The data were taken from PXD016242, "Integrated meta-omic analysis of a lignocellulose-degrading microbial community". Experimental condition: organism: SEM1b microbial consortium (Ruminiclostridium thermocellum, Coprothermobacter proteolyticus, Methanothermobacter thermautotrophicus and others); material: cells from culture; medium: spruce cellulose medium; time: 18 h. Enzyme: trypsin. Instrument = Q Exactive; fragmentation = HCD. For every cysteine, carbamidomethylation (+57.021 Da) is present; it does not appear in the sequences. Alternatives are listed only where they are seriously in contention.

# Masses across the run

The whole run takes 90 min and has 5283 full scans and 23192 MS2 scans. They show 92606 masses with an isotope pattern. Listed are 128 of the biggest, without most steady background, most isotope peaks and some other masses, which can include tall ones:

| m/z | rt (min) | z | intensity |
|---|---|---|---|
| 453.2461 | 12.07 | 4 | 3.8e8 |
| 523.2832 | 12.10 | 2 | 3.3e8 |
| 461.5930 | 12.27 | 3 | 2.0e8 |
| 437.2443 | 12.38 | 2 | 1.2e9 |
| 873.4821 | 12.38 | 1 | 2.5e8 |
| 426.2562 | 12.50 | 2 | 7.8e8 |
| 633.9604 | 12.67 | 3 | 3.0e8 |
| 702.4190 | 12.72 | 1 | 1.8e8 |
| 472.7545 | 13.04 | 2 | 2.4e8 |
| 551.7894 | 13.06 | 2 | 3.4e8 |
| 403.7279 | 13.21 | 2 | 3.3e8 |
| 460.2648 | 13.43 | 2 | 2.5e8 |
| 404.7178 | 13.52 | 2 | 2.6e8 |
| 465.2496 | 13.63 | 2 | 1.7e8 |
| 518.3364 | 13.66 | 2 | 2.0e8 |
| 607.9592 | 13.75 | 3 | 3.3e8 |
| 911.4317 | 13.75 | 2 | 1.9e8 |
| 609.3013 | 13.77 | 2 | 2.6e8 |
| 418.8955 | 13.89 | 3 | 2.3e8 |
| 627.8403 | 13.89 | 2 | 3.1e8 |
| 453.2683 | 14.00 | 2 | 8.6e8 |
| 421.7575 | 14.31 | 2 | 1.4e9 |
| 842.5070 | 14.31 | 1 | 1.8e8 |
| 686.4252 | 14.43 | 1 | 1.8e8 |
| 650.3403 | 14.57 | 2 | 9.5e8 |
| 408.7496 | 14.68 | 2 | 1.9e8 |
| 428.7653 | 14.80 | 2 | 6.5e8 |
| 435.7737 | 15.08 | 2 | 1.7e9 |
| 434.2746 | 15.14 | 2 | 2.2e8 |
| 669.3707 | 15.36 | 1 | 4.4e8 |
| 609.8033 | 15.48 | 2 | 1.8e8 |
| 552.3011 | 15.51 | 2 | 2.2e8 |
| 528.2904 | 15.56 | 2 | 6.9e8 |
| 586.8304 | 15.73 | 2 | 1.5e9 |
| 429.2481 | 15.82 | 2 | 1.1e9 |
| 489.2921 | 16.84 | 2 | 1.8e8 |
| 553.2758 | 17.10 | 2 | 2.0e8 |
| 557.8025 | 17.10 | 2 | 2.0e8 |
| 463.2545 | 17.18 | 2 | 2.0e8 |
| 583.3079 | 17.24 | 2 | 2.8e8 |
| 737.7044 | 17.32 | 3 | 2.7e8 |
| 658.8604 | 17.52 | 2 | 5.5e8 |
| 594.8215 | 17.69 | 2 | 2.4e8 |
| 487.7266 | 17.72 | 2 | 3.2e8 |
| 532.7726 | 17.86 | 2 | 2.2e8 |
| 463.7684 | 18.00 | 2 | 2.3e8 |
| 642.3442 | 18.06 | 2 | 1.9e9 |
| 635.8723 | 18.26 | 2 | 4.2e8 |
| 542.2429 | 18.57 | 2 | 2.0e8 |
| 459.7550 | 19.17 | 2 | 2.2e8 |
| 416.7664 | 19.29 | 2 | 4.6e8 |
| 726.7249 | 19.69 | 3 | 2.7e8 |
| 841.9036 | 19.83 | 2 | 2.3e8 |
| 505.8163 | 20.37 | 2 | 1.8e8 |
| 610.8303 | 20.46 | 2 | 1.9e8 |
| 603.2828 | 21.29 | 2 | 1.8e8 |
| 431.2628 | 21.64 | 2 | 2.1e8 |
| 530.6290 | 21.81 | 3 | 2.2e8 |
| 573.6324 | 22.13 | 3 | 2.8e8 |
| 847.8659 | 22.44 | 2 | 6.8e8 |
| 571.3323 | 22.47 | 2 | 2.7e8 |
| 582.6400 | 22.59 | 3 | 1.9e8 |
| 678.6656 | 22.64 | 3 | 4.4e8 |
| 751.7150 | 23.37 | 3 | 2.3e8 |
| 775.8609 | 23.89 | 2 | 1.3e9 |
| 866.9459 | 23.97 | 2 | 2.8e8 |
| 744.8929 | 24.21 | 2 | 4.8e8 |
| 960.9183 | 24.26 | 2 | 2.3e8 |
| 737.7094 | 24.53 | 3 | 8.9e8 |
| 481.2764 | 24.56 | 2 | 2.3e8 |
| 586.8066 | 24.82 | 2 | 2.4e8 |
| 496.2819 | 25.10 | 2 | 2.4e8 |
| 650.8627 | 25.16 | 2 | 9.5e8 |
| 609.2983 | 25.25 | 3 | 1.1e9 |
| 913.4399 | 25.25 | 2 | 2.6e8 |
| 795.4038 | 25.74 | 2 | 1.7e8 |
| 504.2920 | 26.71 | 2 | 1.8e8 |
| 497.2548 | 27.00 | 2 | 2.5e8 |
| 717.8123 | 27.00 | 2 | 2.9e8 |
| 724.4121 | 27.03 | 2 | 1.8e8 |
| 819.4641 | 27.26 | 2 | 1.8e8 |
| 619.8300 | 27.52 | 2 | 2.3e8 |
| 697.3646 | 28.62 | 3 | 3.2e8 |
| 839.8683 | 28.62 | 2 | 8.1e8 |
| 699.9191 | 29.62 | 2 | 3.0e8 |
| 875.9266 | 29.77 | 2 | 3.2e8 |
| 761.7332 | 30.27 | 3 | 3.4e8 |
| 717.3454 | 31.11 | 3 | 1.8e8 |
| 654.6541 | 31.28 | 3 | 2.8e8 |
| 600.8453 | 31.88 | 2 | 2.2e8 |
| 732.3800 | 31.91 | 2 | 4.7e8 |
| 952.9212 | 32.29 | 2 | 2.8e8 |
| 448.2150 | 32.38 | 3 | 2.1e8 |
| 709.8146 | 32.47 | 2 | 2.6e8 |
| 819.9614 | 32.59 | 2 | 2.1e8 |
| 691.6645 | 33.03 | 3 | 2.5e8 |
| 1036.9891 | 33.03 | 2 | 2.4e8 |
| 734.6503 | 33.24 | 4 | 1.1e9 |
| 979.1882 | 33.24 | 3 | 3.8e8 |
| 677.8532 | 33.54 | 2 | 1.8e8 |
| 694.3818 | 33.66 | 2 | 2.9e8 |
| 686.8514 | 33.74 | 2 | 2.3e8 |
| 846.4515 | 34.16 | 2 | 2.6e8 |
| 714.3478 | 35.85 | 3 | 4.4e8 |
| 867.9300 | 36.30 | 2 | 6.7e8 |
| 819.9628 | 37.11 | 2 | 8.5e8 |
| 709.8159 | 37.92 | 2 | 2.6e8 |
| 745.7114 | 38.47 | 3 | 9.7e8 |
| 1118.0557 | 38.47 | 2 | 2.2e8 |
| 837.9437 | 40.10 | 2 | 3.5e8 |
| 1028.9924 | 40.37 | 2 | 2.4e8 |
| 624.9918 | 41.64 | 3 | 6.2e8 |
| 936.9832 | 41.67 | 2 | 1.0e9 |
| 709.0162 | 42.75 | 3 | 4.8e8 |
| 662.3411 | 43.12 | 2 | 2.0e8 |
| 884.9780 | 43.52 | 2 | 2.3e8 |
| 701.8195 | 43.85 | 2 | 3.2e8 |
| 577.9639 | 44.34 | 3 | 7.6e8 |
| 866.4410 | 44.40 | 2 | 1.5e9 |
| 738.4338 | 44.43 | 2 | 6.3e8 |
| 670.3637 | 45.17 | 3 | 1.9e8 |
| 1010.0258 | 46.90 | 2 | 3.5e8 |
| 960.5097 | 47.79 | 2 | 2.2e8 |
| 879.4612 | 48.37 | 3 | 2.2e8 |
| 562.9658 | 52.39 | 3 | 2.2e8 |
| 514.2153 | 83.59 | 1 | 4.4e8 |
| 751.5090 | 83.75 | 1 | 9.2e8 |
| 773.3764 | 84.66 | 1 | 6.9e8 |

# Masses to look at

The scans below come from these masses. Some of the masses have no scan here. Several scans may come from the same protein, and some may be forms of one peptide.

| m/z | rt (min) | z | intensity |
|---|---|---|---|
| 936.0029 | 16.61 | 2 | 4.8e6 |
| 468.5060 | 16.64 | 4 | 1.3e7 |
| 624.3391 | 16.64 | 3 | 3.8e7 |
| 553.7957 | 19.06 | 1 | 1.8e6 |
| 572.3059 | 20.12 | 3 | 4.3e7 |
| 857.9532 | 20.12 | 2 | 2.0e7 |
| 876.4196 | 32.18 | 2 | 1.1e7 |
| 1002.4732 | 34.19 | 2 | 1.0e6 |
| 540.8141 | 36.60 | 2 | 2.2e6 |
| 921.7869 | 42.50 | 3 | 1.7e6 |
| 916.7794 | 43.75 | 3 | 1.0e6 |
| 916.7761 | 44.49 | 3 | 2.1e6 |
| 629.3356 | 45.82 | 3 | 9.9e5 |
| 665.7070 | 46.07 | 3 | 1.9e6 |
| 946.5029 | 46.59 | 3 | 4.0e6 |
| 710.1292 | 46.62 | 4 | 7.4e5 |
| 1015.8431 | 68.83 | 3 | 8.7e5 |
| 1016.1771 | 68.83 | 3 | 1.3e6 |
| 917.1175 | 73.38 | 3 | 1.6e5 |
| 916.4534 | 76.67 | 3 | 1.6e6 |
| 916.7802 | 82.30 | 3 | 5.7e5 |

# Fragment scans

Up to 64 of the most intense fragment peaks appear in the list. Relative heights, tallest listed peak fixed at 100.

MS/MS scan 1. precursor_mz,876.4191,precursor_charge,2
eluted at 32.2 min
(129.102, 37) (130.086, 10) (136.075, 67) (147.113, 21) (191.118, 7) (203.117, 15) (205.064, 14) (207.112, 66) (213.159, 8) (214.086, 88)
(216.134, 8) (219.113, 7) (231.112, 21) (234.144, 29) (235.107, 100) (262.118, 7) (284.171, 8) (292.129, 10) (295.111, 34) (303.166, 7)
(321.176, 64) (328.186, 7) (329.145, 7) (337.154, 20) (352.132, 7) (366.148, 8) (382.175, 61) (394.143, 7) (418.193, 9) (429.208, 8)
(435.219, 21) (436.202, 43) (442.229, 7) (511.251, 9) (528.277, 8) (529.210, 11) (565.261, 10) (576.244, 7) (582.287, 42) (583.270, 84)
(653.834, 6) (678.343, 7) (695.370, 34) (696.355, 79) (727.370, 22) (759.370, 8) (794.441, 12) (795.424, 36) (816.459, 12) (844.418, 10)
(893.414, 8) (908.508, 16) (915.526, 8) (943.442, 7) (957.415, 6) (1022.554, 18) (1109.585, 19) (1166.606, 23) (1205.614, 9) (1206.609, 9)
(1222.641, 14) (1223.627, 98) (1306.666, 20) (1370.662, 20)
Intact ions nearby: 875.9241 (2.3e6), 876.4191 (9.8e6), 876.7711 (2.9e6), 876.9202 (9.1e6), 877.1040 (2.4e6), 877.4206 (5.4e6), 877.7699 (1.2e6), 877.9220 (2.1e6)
Labelled peaks: none
Proposed peptide: unidentified
A peptide near this m/z would explain some peaks: YAFM[+15.9949]GGSNLVIFNSSK (2+, m/z 875.92): 147.113 [y1] | 234.144 [y2] | 235.107 [b2] | 321.176 [y3] | 382.175 [b3] | 435.219 [y4] | 529.210 [b4] | 582.287 [y5] | 695.370 [y6] | 794.441 [y7] | 957.415 [b9] | 1222.641 [y12]

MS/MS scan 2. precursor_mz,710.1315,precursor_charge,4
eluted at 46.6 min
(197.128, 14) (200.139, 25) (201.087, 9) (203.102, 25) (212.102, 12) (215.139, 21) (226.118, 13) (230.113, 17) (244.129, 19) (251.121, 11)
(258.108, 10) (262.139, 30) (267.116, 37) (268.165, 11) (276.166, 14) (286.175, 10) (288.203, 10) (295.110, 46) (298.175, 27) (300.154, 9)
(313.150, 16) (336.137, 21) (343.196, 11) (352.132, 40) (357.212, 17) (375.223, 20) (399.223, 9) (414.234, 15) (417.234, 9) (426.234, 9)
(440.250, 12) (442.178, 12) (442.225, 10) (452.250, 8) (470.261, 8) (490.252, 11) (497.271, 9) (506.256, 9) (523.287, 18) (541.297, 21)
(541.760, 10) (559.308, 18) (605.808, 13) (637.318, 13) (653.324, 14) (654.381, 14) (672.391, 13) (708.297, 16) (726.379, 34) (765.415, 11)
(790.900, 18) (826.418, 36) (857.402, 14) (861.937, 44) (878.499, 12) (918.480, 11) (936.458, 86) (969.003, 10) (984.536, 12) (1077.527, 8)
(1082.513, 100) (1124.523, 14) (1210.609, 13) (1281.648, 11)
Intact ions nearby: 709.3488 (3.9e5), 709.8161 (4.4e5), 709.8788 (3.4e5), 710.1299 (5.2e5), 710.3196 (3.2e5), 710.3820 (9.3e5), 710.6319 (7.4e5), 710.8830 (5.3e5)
Labelled peaks: 197.128 [internal TL-H2O] | 200.139 [internal AK] | 201.087 [internal AE] | 203.102 [b2] | 212.102 [internal TQ-H2O] | 215.139 [internal TL] | 226.118 [internal PQ] | 230.113 [internal TQ] | 244.129 [y2-H2O] | 258.108 [internal AEG] | 262.139 [y2] | 268.165 [internal LTA-H2O] | 286.175 [internal LTA] | 298.175 [b3-H2O] | 300.154 [internal EGL] | 343.196 [internal ITQ] | 357.212 [y3-H2O] | 375.223 [y3] | 399.223 [b4-H2O] | 414.234 [internal AITQ] | 417.234 [b4] | 470.261 [b5-H2O] | 490.252 [y4] | 541.297 [b6-H2O] | 541.760 [y9^2] | 559.308 [b6] | 605.808 [y10^2] | 637.318 [y5] | 654.381 [b7-H2O] | 672.391 [b7] | 708.297 [internal PQGYFD] | 726.379 [y13^2] | 790.900 [y14^2] | 826.418 [y15^2] | 857.402 [y7] | 861.937 [y16^2] | 878.499 [b18^2] | 918.480 [y17^2] | 969.003 [y18^2] | 984.536 [b10-H2O] | 1082.513 [y9] | 1210.609 [y10] | 1281.648 [y11]
Proposed peptide: TTLTAAITQTLAAEGLAKPQGYFDIDK (very high)

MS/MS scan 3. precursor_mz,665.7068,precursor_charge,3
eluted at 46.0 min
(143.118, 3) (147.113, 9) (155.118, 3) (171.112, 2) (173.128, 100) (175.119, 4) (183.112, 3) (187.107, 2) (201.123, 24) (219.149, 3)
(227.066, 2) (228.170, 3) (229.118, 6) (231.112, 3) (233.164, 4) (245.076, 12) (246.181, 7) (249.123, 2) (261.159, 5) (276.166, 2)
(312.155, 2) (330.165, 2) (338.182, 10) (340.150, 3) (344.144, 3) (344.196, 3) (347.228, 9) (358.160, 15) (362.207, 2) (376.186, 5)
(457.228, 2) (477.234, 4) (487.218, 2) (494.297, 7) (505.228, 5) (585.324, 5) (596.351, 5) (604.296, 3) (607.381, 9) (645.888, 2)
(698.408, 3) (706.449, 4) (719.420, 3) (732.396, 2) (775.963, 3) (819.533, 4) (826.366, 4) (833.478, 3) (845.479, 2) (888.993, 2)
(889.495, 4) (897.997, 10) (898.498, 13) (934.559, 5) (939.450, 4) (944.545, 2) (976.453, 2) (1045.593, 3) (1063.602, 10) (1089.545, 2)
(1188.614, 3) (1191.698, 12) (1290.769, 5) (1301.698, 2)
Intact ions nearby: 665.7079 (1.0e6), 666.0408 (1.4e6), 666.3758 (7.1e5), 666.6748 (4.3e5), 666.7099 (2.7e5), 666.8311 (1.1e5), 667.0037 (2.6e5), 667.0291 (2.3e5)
Labelled peaks: 147.113 [y1] | 173.128 [a2] | 183.112 [b2-H2O] | 201.123 [b2] | 227.066 [internal ED-H2O] | 228.170 [y2-H2O] | 229.118 [internal VE] | 231.112 [internal FT-H2O] | 233.164 [internal LF-CO] | 245.076 [internal ED] | 246.181 [y2] | 249.123 [internal FT] | 261.159 [internal LF] | 312.155 [b3-H2O] | 330.165 [b3] | 340.150 [internal EDL-H2O] | 344.144 [internal VED] | 344.196 [internal LFT-H2O] | 347.228 [y3] | 358.160 [internal EDL] | 362.207 [internal LFT] | 376.186 [internal DLF] | 457.228 [internal VEDL] | 494.297 [y4] | 505.228 [internal EDLF] | 596.351 [y10^2] | 607.381 [y5] | 645.888 [y11^2] | 706.449 [y6] | 719.420 [y12^2] | 775.963 [y13^2] | 819.533 [y7] | 833.478 [y14^2] | 888.993 [y15-H2O^2] | 889.495 [y15-H2O^2 iso1] | 897.997 [y15^2] | 898.498 [y15^2 iso1] | 934.559 [y8] | 1045.593 [y9-H2O] | 1063.602 [y9] | 1191.698 [y10] | 1290.769 [y11]
Proposed peptide: TVEDLFVKEDLVLFTVK (very high)

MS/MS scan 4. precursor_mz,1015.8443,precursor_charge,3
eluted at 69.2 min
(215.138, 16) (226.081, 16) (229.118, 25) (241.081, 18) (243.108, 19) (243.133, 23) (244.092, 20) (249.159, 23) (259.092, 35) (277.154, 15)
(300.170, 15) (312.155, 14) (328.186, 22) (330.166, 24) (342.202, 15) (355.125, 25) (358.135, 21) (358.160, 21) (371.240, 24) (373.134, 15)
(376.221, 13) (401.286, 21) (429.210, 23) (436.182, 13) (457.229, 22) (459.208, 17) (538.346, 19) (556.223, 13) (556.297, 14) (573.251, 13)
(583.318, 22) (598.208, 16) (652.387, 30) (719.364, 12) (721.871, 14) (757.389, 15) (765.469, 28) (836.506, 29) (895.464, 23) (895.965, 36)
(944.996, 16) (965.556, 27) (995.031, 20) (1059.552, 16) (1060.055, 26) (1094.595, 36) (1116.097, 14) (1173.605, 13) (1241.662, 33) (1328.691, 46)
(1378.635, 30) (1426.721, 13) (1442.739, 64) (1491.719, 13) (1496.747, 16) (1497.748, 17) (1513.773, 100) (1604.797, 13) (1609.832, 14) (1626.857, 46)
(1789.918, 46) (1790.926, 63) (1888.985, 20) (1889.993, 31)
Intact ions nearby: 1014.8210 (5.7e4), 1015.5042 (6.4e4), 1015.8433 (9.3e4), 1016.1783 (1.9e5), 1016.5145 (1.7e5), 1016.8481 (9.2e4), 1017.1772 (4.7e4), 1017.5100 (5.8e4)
Labelled peaks: 215.138 [internal LE-CO] | 226.081 [internal EN-H2O] | 229.118 [internal DI] | 241.081 [internal EE-H2O] | 243.108 [internal NQ] | 243.133 [internal LE] | 244.092 [internal EN] | 249.159 [internal YI-CO] | 259.092 [internal EE] | 277.154 [internal YI] | 312.155 [b3-H2O] | 328.186 [internal EVV] | 330.166 [b3] | 342.202 [internal IEV] | 355.125 [internal EEN-H2O] | 358.135 [internal NQD] | 358.160 [internal DIE] | 373.134 [internal EEN] | 376.221 [internal VYI] | 401.286 [y3] | 457.229 [internal DIEV] | 459.208 [b4] | 538.346 [y4] | 556.223 [b5-NH3] | 573.251 [b5] | 652.387 [y5] | 721.871 [y12^2] | 757.389 [y13^2] | 765.469 [y6] | 836.506 [y7] | 895.464 [y15^2] | 895.965 [y15^2 iso1] | 944.996 [y16^2] | 965.556 [y8] | 1094.595 [y9] | 1241.662 [y10] | 1328.691 [y11] | 1442.739 [y12] | 1496.747 [y13-NH3] | 1497.748 [y13-NH3 iso1] | 1513.773 [y13] | 1609.832 [y14-NH3] | 1626.857 [y14] | 1789.918 [y15] | 1790.926 [y15 iso1] | 1888.985 [y16] | 1889.993 [y16 iso1]
Proposed peptide: SLEENQDIEVVYIANSFEEALNHLIR (very high)

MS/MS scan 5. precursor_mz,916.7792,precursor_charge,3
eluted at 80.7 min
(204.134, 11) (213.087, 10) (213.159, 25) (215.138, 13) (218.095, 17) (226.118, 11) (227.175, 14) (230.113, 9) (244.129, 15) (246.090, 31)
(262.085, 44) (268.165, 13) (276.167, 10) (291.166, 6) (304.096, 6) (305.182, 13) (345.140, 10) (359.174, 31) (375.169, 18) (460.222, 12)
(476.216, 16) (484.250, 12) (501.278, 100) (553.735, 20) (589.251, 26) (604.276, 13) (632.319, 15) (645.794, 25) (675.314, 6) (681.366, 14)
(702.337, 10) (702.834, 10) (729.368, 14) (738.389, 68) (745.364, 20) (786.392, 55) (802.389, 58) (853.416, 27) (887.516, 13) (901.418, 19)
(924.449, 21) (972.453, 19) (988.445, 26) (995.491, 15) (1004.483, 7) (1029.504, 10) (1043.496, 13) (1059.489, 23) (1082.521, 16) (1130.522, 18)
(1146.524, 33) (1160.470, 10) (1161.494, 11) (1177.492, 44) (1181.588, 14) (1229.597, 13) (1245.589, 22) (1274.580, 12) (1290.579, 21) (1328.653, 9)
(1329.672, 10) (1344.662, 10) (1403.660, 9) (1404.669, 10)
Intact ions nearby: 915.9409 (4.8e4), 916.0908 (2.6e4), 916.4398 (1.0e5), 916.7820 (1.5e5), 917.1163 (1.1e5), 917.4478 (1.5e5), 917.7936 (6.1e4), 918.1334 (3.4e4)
Labelled peaks: 226.118 [internal AAT-H2O] | 230.113 [internal TGA] | 244.129 [internal AAT] | 262.085 [b2] | 276.167 [y2] | 304.096 [internal MDG] | 345.140 [internal ATDG] | 375.169 [b3] | 476.216 [b4] | 484.250 [y4-NH3] | 501.278 [y4] | 604.276 [b6] | 632.319 [y5] | 675.314 [b7] | 1004.483 [y9] | 1160.470 [b12-NH3] | 1177.492 [b12] | 1290.579 [b13] | 1403.660 [b14] | 1404.669 [b14 iso1]
Proposed peptide: NM[+15.9949]ITGAAQMDGAILVVAATDGVMPQTR selected as M+1 (low)

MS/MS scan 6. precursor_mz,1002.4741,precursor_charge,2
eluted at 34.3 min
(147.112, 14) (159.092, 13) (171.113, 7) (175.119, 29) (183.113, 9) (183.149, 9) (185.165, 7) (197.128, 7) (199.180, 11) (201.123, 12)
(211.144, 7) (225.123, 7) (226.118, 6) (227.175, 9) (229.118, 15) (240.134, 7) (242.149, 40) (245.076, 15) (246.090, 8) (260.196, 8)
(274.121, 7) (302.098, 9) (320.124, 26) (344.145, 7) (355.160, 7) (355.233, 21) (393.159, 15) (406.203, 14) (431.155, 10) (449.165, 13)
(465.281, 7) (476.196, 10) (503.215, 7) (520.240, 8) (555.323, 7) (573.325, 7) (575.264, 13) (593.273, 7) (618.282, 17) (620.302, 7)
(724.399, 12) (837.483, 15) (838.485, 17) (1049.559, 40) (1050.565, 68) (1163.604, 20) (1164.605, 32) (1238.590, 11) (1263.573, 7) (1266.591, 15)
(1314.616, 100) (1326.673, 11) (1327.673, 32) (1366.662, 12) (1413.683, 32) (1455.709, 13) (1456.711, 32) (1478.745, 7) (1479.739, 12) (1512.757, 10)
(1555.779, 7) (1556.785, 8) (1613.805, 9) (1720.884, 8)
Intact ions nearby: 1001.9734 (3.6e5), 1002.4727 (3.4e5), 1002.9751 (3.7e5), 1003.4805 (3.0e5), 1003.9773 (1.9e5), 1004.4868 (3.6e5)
Labelled peaks: 175.119 [y1] | 320.124 [b3] | 431.155 [b4-H2O] | 449.165 [b4] | 724.399 [y6] | 837.483 [y7] | 838.485 [y7 iso1] | 1049.559 [y9] | 1050.565 [y9 iso1] | 1163.604 [y10] | 1164.605 [y10 iso1] | 1326.673 [y11] | 1327.673 [y11 iso1] | 1455.709 [y12] | 1456.711 [y12 iso1]
Proposed peptide: FGDEVEYNPDLSYSLVR selected as M+1 (very high)

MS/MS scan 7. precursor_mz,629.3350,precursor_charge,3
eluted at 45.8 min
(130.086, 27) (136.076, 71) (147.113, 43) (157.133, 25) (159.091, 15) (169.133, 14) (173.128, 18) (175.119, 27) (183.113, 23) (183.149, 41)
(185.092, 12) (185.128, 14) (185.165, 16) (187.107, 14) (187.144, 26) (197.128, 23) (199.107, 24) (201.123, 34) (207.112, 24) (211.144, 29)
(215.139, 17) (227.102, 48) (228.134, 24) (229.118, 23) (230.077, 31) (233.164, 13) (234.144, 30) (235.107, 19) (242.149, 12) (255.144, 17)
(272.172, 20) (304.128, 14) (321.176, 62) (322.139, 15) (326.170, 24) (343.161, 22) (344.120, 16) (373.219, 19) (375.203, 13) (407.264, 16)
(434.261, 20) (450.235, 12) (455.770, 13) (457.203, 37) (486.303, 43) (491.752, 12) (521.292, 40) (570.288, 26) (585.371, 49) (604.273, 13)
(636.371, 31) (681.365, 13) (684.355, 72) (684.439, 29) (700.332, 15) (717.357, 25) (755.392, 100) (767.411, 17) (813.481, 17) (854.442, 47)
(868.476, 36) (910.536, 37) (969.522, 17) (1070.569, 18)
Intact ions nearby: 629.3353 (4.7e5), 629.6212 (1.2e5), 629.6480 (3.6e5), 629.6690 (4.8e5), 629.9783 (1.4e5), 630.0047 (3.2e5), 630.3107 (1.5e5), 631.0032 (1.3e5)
Labelled peaks: 130.086 [y1-NH3] | 136.076 [immonium Y] | 147.113 [y1] | 228.134 [b2] | 234.144 [y2] | 304.128 [internal AYS-H2O] | 321.176 [y3] | 322.139 [internal AYS] | 343.161 [b3] | 344.120 [internal NDN] | 375.203 [internal NLF] | 434.261 [y4] | 457.203 [b4] | 521.292 [y5] | 570.288 [b5] | 684.355 [y6] | 700.332 [b6-NH3] | 717.357 [b6] | 755.392 [y7] | 868.476 [y8] | 969.522 [y9] | 1070.569 [y10]
Proposed peptide: INDNLFVTTLAYSISSK (very high)

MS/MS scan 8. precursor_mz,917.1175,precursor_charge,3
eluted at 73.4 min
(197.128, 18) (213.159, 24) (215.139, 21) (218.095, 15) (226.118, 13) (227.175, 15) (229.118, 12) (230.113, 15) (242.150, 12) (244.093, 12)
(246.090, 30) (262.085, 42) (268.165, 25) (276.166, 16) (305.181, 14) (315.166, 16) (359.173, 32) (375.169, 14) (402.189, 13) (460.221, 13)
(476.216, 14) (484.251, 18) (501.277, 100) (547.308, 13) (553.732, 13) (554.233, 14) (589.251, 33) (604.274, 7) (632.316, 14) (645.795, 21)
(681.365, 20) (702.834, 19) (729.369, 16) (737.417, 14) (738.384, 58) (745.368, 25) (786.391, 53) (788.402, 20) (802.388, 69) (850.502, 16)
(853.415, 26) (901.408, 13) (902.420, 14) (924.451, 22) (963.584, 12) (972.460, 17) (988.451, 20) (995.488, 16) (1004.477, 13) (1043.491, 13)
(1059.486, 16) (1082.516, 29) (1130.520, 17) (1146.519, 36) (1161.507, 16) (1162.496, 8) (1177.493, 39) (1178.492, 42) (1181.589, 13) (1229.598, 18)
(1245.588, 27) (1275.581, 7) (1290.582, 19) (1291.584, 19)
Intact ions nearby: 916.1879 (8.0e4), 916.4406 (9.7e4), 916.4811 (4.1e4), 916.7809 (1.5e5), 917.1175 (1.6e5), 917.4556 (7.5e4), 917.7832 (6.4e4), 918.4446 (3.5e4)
Labelled peaks: 230.113 [internal TGA] | 242.150 [internal GAI] | 244.093 [internal DGA] | 262.085 [b2] | 276.166 [y2] | 375.169 [b3] | 476.216 [b4] | 484.251 [y4-NH3] | 501.277 [y4] | 604.274 [b6] | 632.316 [y5] | 788.402 [y7] | 1004.477 [y9] | 1177.493 [b12] | 1178.492 [b12 iso1] | 1290.582 [b13] | 1291.584 [b13 iso1]
Proposed peptide: NM[+15.9949]ITGAAQMDGAILVVAATDGVMPQTR selected as M+2 (high)

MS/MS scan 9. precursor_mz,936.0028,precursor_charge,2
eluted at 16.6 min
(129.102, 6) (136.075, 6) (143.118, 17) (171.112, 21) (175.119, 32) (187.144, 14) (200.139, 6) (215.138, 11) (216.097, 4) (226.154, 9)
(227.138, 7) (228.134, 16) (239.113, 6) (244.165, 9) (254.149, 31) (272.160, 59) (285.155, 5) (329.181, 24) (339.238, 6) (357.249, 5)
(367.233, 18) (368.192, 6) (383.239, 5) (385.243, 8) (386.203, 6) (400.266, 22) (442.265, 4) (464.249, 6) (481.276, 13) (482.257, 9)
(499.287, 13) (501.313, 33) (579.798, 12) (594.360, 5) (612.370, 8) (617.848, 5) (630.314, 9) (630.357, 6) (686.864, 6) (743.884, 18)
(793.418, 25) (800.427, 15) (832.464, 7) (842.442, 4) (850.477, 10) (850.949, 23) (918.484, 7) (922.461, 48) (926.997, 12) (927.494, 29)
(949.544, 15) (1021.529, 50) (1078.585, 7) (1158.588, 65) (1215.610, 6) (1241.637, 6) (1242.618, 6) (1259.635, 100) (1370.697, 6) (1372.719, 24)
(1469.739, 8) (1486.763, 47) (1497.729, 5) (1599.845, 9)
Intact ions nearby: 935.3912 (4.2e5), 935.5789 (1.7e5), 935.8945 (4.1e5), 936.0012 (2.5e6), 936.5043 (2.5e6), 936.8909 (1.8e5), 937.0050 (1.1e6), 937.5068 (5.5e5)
Labelled peaks: 136.075 [immonium Y] | 143.118 [a2] | 171.112 [b2] | 175.119 [y1] | 187.144 [internal IT-CO] | 200.139 [internal IN-CO] | 215.138 [internal IT] | 226.154 [internal PK] | 228.134 [internal IN] | 239.113 [internal TH] | 244.165 [a3] | 254.149 [b3-H2O] | 272.160 [b3] | 329.181 [internal TIN] | 357.249 [a4] | 367.233 [b4-H2O] | 383.239 [y3-NH3] | 385.243 [b4] | 400.266 [y3] | 442.265 [internal ITIN] | 481.276 [b5-H2O] | 482.257 [b5-NH3] | 499.287 [b5] | 501.313 [y4] | 579.798 [y9^2] | 594.360 [b6-H2O] | 612.370 [b6] | 630.357 [y5] | 686.864 [y11^2] | 743.884 [y12^2] | 793.418 [y6] | 800.427 [y13^2] | 832.464 [b8-H2O] | 842.442 [y14-NH3^2] | 850.477 [b8] | 850.949 [y14^2] | 922.461 [y7] | 926.997 [parent-H2O^2] | 927.494 [parent-NH3^2] | 949.544 [b9] | 1021.529 [y8] | 1078.585 [b10] | 1158.588 [y9] | 1242.618 [y10-NH3] | 1259.635 [y10] | 1370.697 [b12] | 1372.719 [y11] | 1469.739 [y12-NH3] | 1486.763 [y12] | 1599.845 [y13]
Proposed peptide: GITINITHVEYETPKR (very high)

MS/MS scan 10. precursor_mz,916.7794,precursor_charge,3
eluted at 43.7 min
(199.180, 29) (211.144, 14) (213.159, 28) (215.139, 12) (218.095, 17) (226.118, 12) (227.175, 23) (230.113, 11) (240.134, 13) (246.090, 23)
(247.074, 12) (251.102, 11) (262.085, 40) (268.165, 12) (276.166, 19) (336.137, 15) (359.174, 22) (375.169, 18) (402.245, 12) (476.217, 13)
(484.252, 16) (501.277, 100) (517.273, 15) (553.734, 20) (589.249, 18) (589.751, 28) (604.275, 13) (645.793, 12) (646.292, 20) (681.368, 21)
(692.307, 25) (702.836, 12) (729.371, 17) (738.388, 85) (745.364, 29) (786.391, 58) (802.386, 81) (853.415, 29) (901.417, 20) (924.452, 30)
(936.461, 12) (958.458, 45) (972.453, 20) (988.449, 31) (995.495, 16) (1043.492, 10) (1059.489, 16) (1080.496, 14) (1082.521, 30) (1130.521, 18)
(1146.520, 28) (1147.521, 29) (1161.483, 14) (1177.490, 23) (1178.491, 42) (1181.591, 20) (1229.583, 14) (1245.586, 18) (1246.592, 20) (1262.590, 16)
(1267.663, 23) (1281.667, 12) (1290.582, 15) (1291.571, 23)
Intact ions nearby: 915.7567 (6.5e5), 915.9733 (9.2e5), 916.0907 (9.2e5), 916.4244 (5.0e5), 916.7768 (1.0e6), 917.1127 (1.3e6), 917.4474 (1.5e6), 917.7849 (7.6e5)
Labelled peaks: none
Proposed peptide: not identified

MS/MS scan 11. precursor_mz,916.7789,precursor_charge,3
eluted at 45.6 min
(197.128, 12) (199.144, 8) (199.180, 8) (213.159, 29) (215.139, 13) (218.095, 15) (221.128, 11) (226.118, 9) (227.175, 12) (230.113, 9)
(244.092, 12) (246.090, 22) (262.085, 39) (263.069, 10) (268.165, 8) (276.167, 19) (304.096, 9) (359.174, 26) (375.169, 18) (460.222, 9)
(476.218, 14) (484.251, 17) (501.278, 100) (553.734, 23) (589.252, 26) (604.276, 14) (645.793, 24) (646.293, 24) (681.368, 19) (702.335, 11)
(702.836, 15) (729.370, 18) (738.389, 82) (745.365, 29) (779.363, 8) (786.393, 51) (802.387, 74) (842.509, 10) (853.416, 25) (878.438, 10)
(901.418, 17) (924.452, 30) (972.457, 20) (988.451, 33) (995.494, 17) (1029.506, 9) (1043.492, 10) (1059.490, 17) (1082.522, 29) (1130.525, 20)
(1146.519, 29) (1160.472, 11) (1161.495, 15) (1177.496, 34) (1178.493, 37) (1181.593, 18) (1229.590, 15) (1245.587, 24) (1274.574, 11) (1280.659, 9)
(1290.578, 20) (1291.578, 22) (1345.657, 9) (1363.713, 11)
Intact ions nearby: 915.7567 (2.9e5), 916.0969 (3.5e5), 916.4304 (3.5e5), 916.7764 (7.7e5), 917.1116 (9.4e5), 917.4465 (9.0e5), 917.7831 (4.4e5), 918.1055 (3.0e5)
Labelled peaks: 230.113 [internal TGA] | 244.092 [internal DGA] | 262.085 [b2] | 276.167 [y2] | 304.096 [internal MDG] | 375.169 [b3] | 476.218 [b4] | 484.251 [y4-NH3] | 501.278 [y4] | 604.276 [b6] | 878.438 [y26^3] | 1160.472 [b12-NH3] | 1177.496 [b12] | 1178.493 [b12 iso1] | 1290.578 [b13] | 1291.578 [b13 iso1]
Proposed peptide: NM[+15.9949]ITGAAQMDGAILVVAATDGVMPQTR selected as M+1 (very low)

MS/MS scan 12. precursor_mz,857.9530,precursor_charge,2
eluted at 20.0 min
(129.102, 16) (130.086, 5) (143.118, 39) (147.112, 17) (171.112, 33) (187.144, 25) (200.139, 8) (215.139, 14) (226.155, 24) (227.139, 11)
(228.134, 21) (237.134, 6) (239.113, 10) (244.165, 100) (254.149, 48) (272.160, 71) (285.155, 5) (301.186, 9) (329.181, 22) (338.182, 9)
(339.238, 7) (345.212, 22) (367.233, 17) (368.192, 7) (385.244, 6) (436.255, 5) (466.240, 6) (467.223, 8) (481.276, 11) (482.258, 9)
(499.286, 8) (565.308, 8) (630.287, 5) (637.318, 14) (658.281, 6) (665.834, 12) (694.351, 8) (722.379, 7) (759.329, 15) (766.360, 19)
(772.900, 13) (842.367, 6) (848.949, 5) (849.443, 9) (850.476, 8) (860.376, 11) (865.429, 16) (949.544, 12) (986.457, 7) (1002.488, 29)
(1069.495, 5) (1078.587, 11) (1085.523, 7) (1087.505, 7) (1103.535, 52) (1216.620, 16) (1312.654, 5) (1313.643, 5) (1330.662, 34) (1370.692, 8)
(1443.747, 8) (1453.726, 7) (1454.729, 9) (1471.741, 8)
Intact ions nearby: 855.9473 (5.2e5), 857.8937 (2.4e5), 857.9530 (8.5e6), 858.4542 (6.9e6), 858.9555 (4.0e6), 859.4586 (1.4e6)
Against scan 9, the neutral mass is about 156.10 Da lighter. The peaks in common include scan 9's b2, b3, b4, b5, b8, b9, b10 and b12. Moved by the same mass: that scan's y3 to 244.165 (y2 here), y4 to 345.212 (y3 here), y6 to 637.318 (y5 here), y7 to 766.360 (y6 here), y8 to 865.429 (y7 here).
Labelled peaks: 129.102 [y1-H2O] | 130.086 [y1-NH3] | 143.118 [a2] | 147.112 [y1] | 171.112 [b2] | 187.144 [internal IT-CO] | 200.139 [internal IN-CO] | 215.139 [internal IT] | 226.155 [y2-H2O] | 227.139 [y2-NH3] | 228.134 [internal IN] | 237.134 [internal HV] | 239.113 [internal TH] | 244.165 [y2] | 254.149 [b3-H2O] | 272.160 [b3] | 329.181 [internal TIN] | 338.182 [internal THV] | 345.212 [y3] | 367.233 [b4-H2O] | 385.244 [b4] | 466.240 [internal NITH] | 467.223 [internal THVE] | 481.276 [b5-H2O] | 482.258 [b5-NH3] | 499.286 [b5] | 637.318 [y5] | 665.834 [y11^2] | 722.379 [y12^2] | 766.360 [y6] | 772.900 [y13^2] | 848.949 [parent-H2O^2] | 849.443 [parent-NH3^2] | 850.476 [b8] | 865.429 [y7] | 949.544 [b9] | 1002.488 [y8] | 1078.587 [b10] | 1085.523 [y9-H2O] | 1103.535 [y9] | 1216.620 [y10] | 1312.654 [y11-H2O] | 1313.643 [y11-NH3] | 1330.662 [y11] | 1370.692 [b12] | 1443.747 [y12] | 1453.726 [b13-H2O] | 1454.729 [b13-H2O iso1] | 1471.741 [b13]
Proposed peptide: GITINITHVEYETPK (very high)

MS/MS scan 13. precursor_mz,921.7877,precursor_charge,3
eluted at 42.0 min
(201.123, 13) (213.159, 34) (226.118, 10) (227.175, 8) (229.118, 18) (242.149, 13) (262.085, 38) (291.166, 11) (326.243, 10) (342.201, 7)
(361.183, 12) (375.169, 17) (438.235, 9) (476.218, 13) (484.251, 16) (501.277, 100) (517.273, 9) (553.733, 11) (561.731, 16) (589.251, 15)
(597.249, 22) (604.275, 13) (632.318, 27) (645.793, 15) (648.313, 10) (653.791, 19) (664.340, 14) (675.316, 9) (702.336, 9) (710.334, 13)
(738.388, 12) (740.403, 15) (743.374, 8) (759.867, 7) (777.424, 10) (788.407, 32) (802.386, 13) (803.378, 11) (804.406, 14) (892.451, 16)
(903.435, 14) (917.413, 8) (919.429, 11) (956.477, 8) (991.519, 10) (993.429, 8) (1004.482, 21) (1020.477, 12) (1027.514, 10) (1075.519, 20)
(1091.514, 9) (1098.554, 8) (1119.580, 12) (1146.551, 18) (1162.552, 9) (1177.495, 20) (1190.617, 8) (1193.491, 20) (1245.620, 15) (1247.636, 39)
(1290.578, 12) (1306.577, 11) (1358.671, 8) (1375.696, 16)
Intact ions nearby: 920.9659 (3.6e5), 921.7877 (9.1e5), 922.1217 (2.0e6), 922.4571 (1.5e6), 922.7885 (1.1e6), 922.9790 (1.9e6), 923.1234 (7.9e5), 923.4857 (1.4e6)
Labelled peaks: 213.159 [internal LV] | 226.118 [internal PQ] | 227.175 [internal IL] | 242.149 [internal GAI] | 262.085 [b2] | 326.243 [internal ILV] | 375.169 [b3] | 476.218 [b4] | 484.251 [y4-NH3] | 501.277 [y4] | 604.275 [b6] | 632.318 [y5] | 664.340 [y13-NH3^2] | 675.316 [b7] | 777.424 [y15-NH3^2] | 788.407 [y7] | 803.378 [b8] | 903.435 [y8] | 1004.482 [y9] | 1075.519 [y10] | 1146.551 [y11] | 1193.491 [b12] | 1245.620 [y12] | 1306.577 [b13]
Proposed peptide: NM[+15.9949]ITGAAQM[+15.9949]DGAILVVAATDGVMPQTR (very high)

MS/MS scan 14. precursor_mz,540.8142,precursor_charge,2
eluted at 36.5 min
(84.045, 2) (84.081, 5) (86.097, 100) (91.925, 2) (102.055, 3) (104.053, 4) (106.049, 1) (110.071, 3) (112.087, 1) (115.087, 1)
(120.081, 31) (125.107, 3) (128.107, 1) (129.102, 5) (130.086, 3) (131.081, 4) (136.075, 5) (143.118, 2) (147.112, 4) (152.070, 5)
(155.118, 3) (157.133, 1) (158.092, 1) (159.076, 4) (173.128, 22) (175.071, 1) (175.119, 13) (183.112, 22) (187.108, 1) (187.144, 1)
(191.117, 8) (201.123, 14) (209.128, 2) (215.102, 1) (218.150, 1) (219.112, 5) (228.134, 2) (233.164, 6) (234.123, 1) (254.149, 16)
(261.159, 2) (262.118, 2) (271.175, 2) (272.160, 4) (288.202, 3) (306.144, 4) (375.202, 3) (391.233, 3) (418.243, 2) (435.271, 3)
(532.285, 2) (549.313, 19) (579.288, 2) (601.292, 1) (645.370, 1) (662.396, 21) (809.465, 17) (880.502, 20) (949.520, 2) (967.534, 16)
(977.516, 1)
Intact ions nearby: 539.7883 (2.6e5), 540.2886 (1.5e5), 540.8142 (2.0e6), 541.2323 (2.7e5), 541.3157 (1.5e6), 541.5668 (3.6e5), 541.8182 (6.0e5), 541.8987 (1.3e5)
Labelled peaks: 86.097 [immonium L/I] | 112.087 [immonium R-NH3] | 120.081 [immonium F] | 131.081 [internal SA-CO] | 158.092 [y1-NH3] | 159.076 [internal SA] | 173.128 [a2] | 175.119 [y1] | 183.112 [b2-H2O] | 191.117 [internal AF-CO] | 201.123 [b2] | 219.112 [internal AF] | 228.134 [internal IN] | 233.164 [internal FI-CO] | 234.123 [internal NF-CO] | 254.149 [b3-H2O] | 261.159 [internal FI] | 262.118 [internal NF] | 271.175 [y2-NH3] | 272.160 [b3] | 288.202 [y2] | 306.144 [internal SAF] | 375.202 [internal FIN] | 418.243 [y3-NH3] | 435.271 [y3] | 532.285 [y4-NH3] | 549.313 [y4] | 645.370 [y5-NH3] | 662.396 [y5] | 809.465 [y6] | 880.502 [y7] | 949.520 [y8-H2O] | 967.534 [y8]
Proposed peptide: LSAFINFLR (very high)

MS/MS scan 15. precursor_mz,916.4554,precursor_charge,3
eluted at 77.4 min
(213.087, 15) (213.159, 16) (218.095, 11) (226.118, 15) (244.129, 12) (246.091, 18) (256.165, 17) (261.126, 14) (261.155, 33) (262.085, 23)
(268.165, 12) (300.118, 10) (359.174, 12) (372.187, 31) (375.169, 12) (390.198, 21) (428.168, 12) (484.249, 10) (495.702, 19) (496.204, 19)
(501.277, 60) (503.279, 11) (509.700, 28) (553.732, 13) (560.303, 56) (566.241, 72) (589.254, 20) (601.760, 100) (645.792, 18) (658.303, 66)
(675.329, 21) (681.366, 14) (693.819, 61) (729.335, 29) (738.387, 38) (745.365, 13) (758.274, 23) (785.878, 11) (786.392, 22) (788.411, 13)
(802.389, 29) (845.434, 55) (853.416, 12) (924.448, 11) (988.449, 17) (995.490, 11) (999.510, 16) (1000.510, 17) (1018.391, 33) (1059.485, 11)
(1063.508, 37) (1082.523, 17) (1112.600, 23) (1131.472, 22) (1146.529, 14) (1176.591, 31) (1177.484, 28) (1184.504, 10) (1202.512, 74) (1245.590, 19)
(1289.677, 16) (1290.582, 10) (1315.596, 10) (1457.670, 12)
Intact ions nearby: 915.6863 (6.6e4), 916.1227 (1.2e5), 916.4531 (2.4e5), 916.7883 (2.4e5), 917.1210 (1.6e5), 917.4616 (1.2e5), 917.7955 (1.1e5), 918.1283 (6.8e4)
Labelled peaks: 218.095 [a2] | 246.091 [b2] | 359.174 [b3] | 484.249 [y4-NH3] | 501.277 [y4] | 788.411 [y7] | 1290.582 [b13]
Proposed peptide: NMITGAAQM[+15.9949]DGAILVVAATDGVMPQTR (low) / NM[+15.9949]ITGAAQMDGAILVVAATDGVMPQTR (very low)
These differ only in where the modification sits.

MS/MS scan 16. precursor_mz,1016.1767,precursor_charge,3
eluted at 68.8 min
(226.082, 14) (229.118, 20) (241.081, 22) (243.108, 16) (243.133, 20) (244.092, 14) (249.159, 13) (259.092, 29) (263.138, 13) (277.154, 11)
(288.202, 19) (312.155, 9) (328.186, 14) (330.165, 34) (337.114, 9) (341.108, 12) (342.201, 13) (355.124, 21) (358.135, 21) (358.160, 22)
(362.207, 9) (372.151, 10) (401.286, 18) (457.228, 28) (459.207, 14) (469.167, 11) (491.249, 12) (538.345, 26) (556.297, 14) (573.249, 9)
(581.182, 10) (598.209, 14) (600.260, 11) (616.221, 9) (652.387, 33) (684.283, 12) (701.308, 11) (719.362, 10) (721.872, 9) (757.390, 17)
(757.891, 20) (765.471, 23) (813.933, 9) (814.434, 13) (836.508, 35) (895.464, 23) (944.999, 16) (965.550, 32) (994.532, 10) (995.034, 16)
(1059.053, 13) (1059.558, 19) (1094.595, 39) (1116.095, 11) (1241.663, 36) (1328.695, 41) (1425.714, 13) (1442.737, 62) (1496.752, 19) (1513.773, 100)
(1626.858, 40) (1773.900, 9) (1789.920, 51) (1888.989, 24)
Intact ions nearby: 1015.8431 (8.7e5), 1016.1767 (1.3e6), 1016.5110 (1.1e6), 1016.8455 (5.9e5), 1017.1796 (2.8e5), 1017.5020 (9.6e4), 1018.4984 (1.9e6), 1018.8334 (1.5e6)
Labelled peaks: 226.082 [internal EN-H2O] | 229.118 [internal DI] | 241.081 [internal EE-H2O] | 243.108 [internal NQ] | 243.133 [internal LE] | 244.092 [internal EN] | 249.159 [internal YI-CO] | 259.092 [internal EE] | 263.138 [internal VY] | 277.154 [internal YI] | 288.202 [y2] | 312.155 [b3-H2O] | 328.186 [internal EVV] | 330.165 [b3] | 342.201 [internal IEV] | 358.135 [internal NQD] | 358.160 [internal DIE] | 362.207 [internal VVY] | 372.151 [internal ENQ] | 401.286 [y3] | 457.228 [internal DIEV] | 459.207 [b4] | 491.249 [internal EVVY] | 538.345 [y4] | 573.249 [b5] | 652.387 [y5] | 684.283 [b6-NH3] | 701.308 [b6] | 721.872 [y12^2] | 757.390 [y13^2] | 757.891 [y13^2 iso1] | 765.471 [y6] | 813.933 [y14^2] | 814.434 [y14^2 iso1] | 836.508 [y7] | 895.464 [y15^2] | 944.999 [y16^2] | 965.550 [y8] | 994.532 [y17^2] | 995.034 [y17^2 iso1] | 1059.053 [y18^2] | 1059.558 [y18^2 iso1] | 1094.595 [y9] | 1241.663 [y10] | 1328.695 [y11] | 1425.714 [y12-NH3] | 1442.737 [y12] | 1496.752 [y13-NH3] | 1513.773 [y13] | 1626.858 [y14] | 1789.920 [y15] | 1888.989 [y16]
Proposed peptide: SLEENQDIEVVYIANSFEEALNHLIR selected as M+1 (very high)

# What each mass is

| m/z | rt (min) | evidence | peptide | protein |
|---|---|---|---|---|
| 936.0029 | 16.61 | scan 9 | GITINITHVEYETPKR | tuf |
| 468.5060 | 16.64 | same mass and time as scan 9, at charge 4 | GITINITHVEYETPKR | tuf |
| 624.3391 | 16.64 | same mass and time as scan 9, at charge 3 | GITINITHVEYETPKR | tuf |
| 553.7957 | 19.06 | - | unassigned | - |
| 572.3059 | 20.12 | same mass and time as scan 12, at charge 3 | GITINITHVEYETPK | tuf |
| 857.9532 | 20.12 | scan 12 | GITINITHVEYETPK | tuf |
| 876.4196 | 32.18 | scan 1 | unassigned | - |
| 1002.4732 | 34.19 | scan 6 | FGDEVEYNPDLSYSLVR selected as M+1 | AAA domain-containing protein (A3DD32) |
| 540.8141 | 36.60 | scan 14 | LSAFINFLR | AAA domain-containing protein (A3DD32) |
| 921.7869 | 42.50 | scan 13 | NM[+15.9949]ITGAAQM[+15.9949]DGAILVVAATDGVMPQTR | tuf |
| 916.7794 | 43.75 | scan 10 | unassigned | - |
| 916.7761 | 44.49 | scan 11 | NM[+15.9949]ITGAAQMDGAILVVAATDGVMPQTR selected as M+1 (only a guess) | tuf, if the peptide is right |
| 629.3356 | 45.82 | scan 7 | INDNLFVTTLAYSISSK | AAA domain-containing protein (A3DD32) |
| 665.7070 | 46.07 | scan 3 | TVEDLFVKEDLVLFTVK | AAA domain-containing protein (A3DD32) |
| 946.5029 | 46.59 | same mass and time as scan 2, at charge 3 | TTLTAAITQTLAAEGLAKPQGYFDIDK | tuf |
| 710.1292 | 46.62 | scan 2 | TTLTAAITQTLAAEGLAKPQGYFDIDK | tuf |
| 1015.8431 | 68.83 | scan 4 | SLEENQDIEVVYIANSFEEALNHLIR | AAA domain-containing protein (A3DD32) |
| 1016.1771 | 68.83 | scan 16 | SLEENQDIEVVYIANSFEEALNHLIR selected as M+1 | AAA domain-containing protein (A3DD32) |
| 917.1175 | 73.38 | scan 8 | NM[+15.9949]ITGAAQMDGAILVVAATDGVMPQTR selected as M+2 | tuf |
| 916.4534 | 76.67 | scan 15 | NMITGAAQM[+15.9949]DGAILVVAATDGVMPQTR (only a guess) | tuf, if the peptide is right |
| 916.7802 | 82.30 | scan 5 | NM[+15.9949]ITGAAQMDGAILVVAATDGVMPQTR selected as M+1 (uncertain) | tuf, if the peptide is right |

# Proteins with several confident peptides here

- Scans 2, 8, 9, 12 and 13: 4 peptides of Elongation factor Tu (tuf, B5Y989, Coprothermobacter proteolyticus). These scans cover residues 26-52, 60-75 and 91-117 of its 405 residues. Scans 5, 11 and 15 may belong here too.
- Scans 3, 4, 6, 7, 14 and 16: 5 peptides of AAA domain-containing protein (Cthe_0626, A3DD32, Acetivibrio thermocellus). These scans cover residues 17-42, 263-279, 294-310, 322-330 and 375-391 of its 470 residues.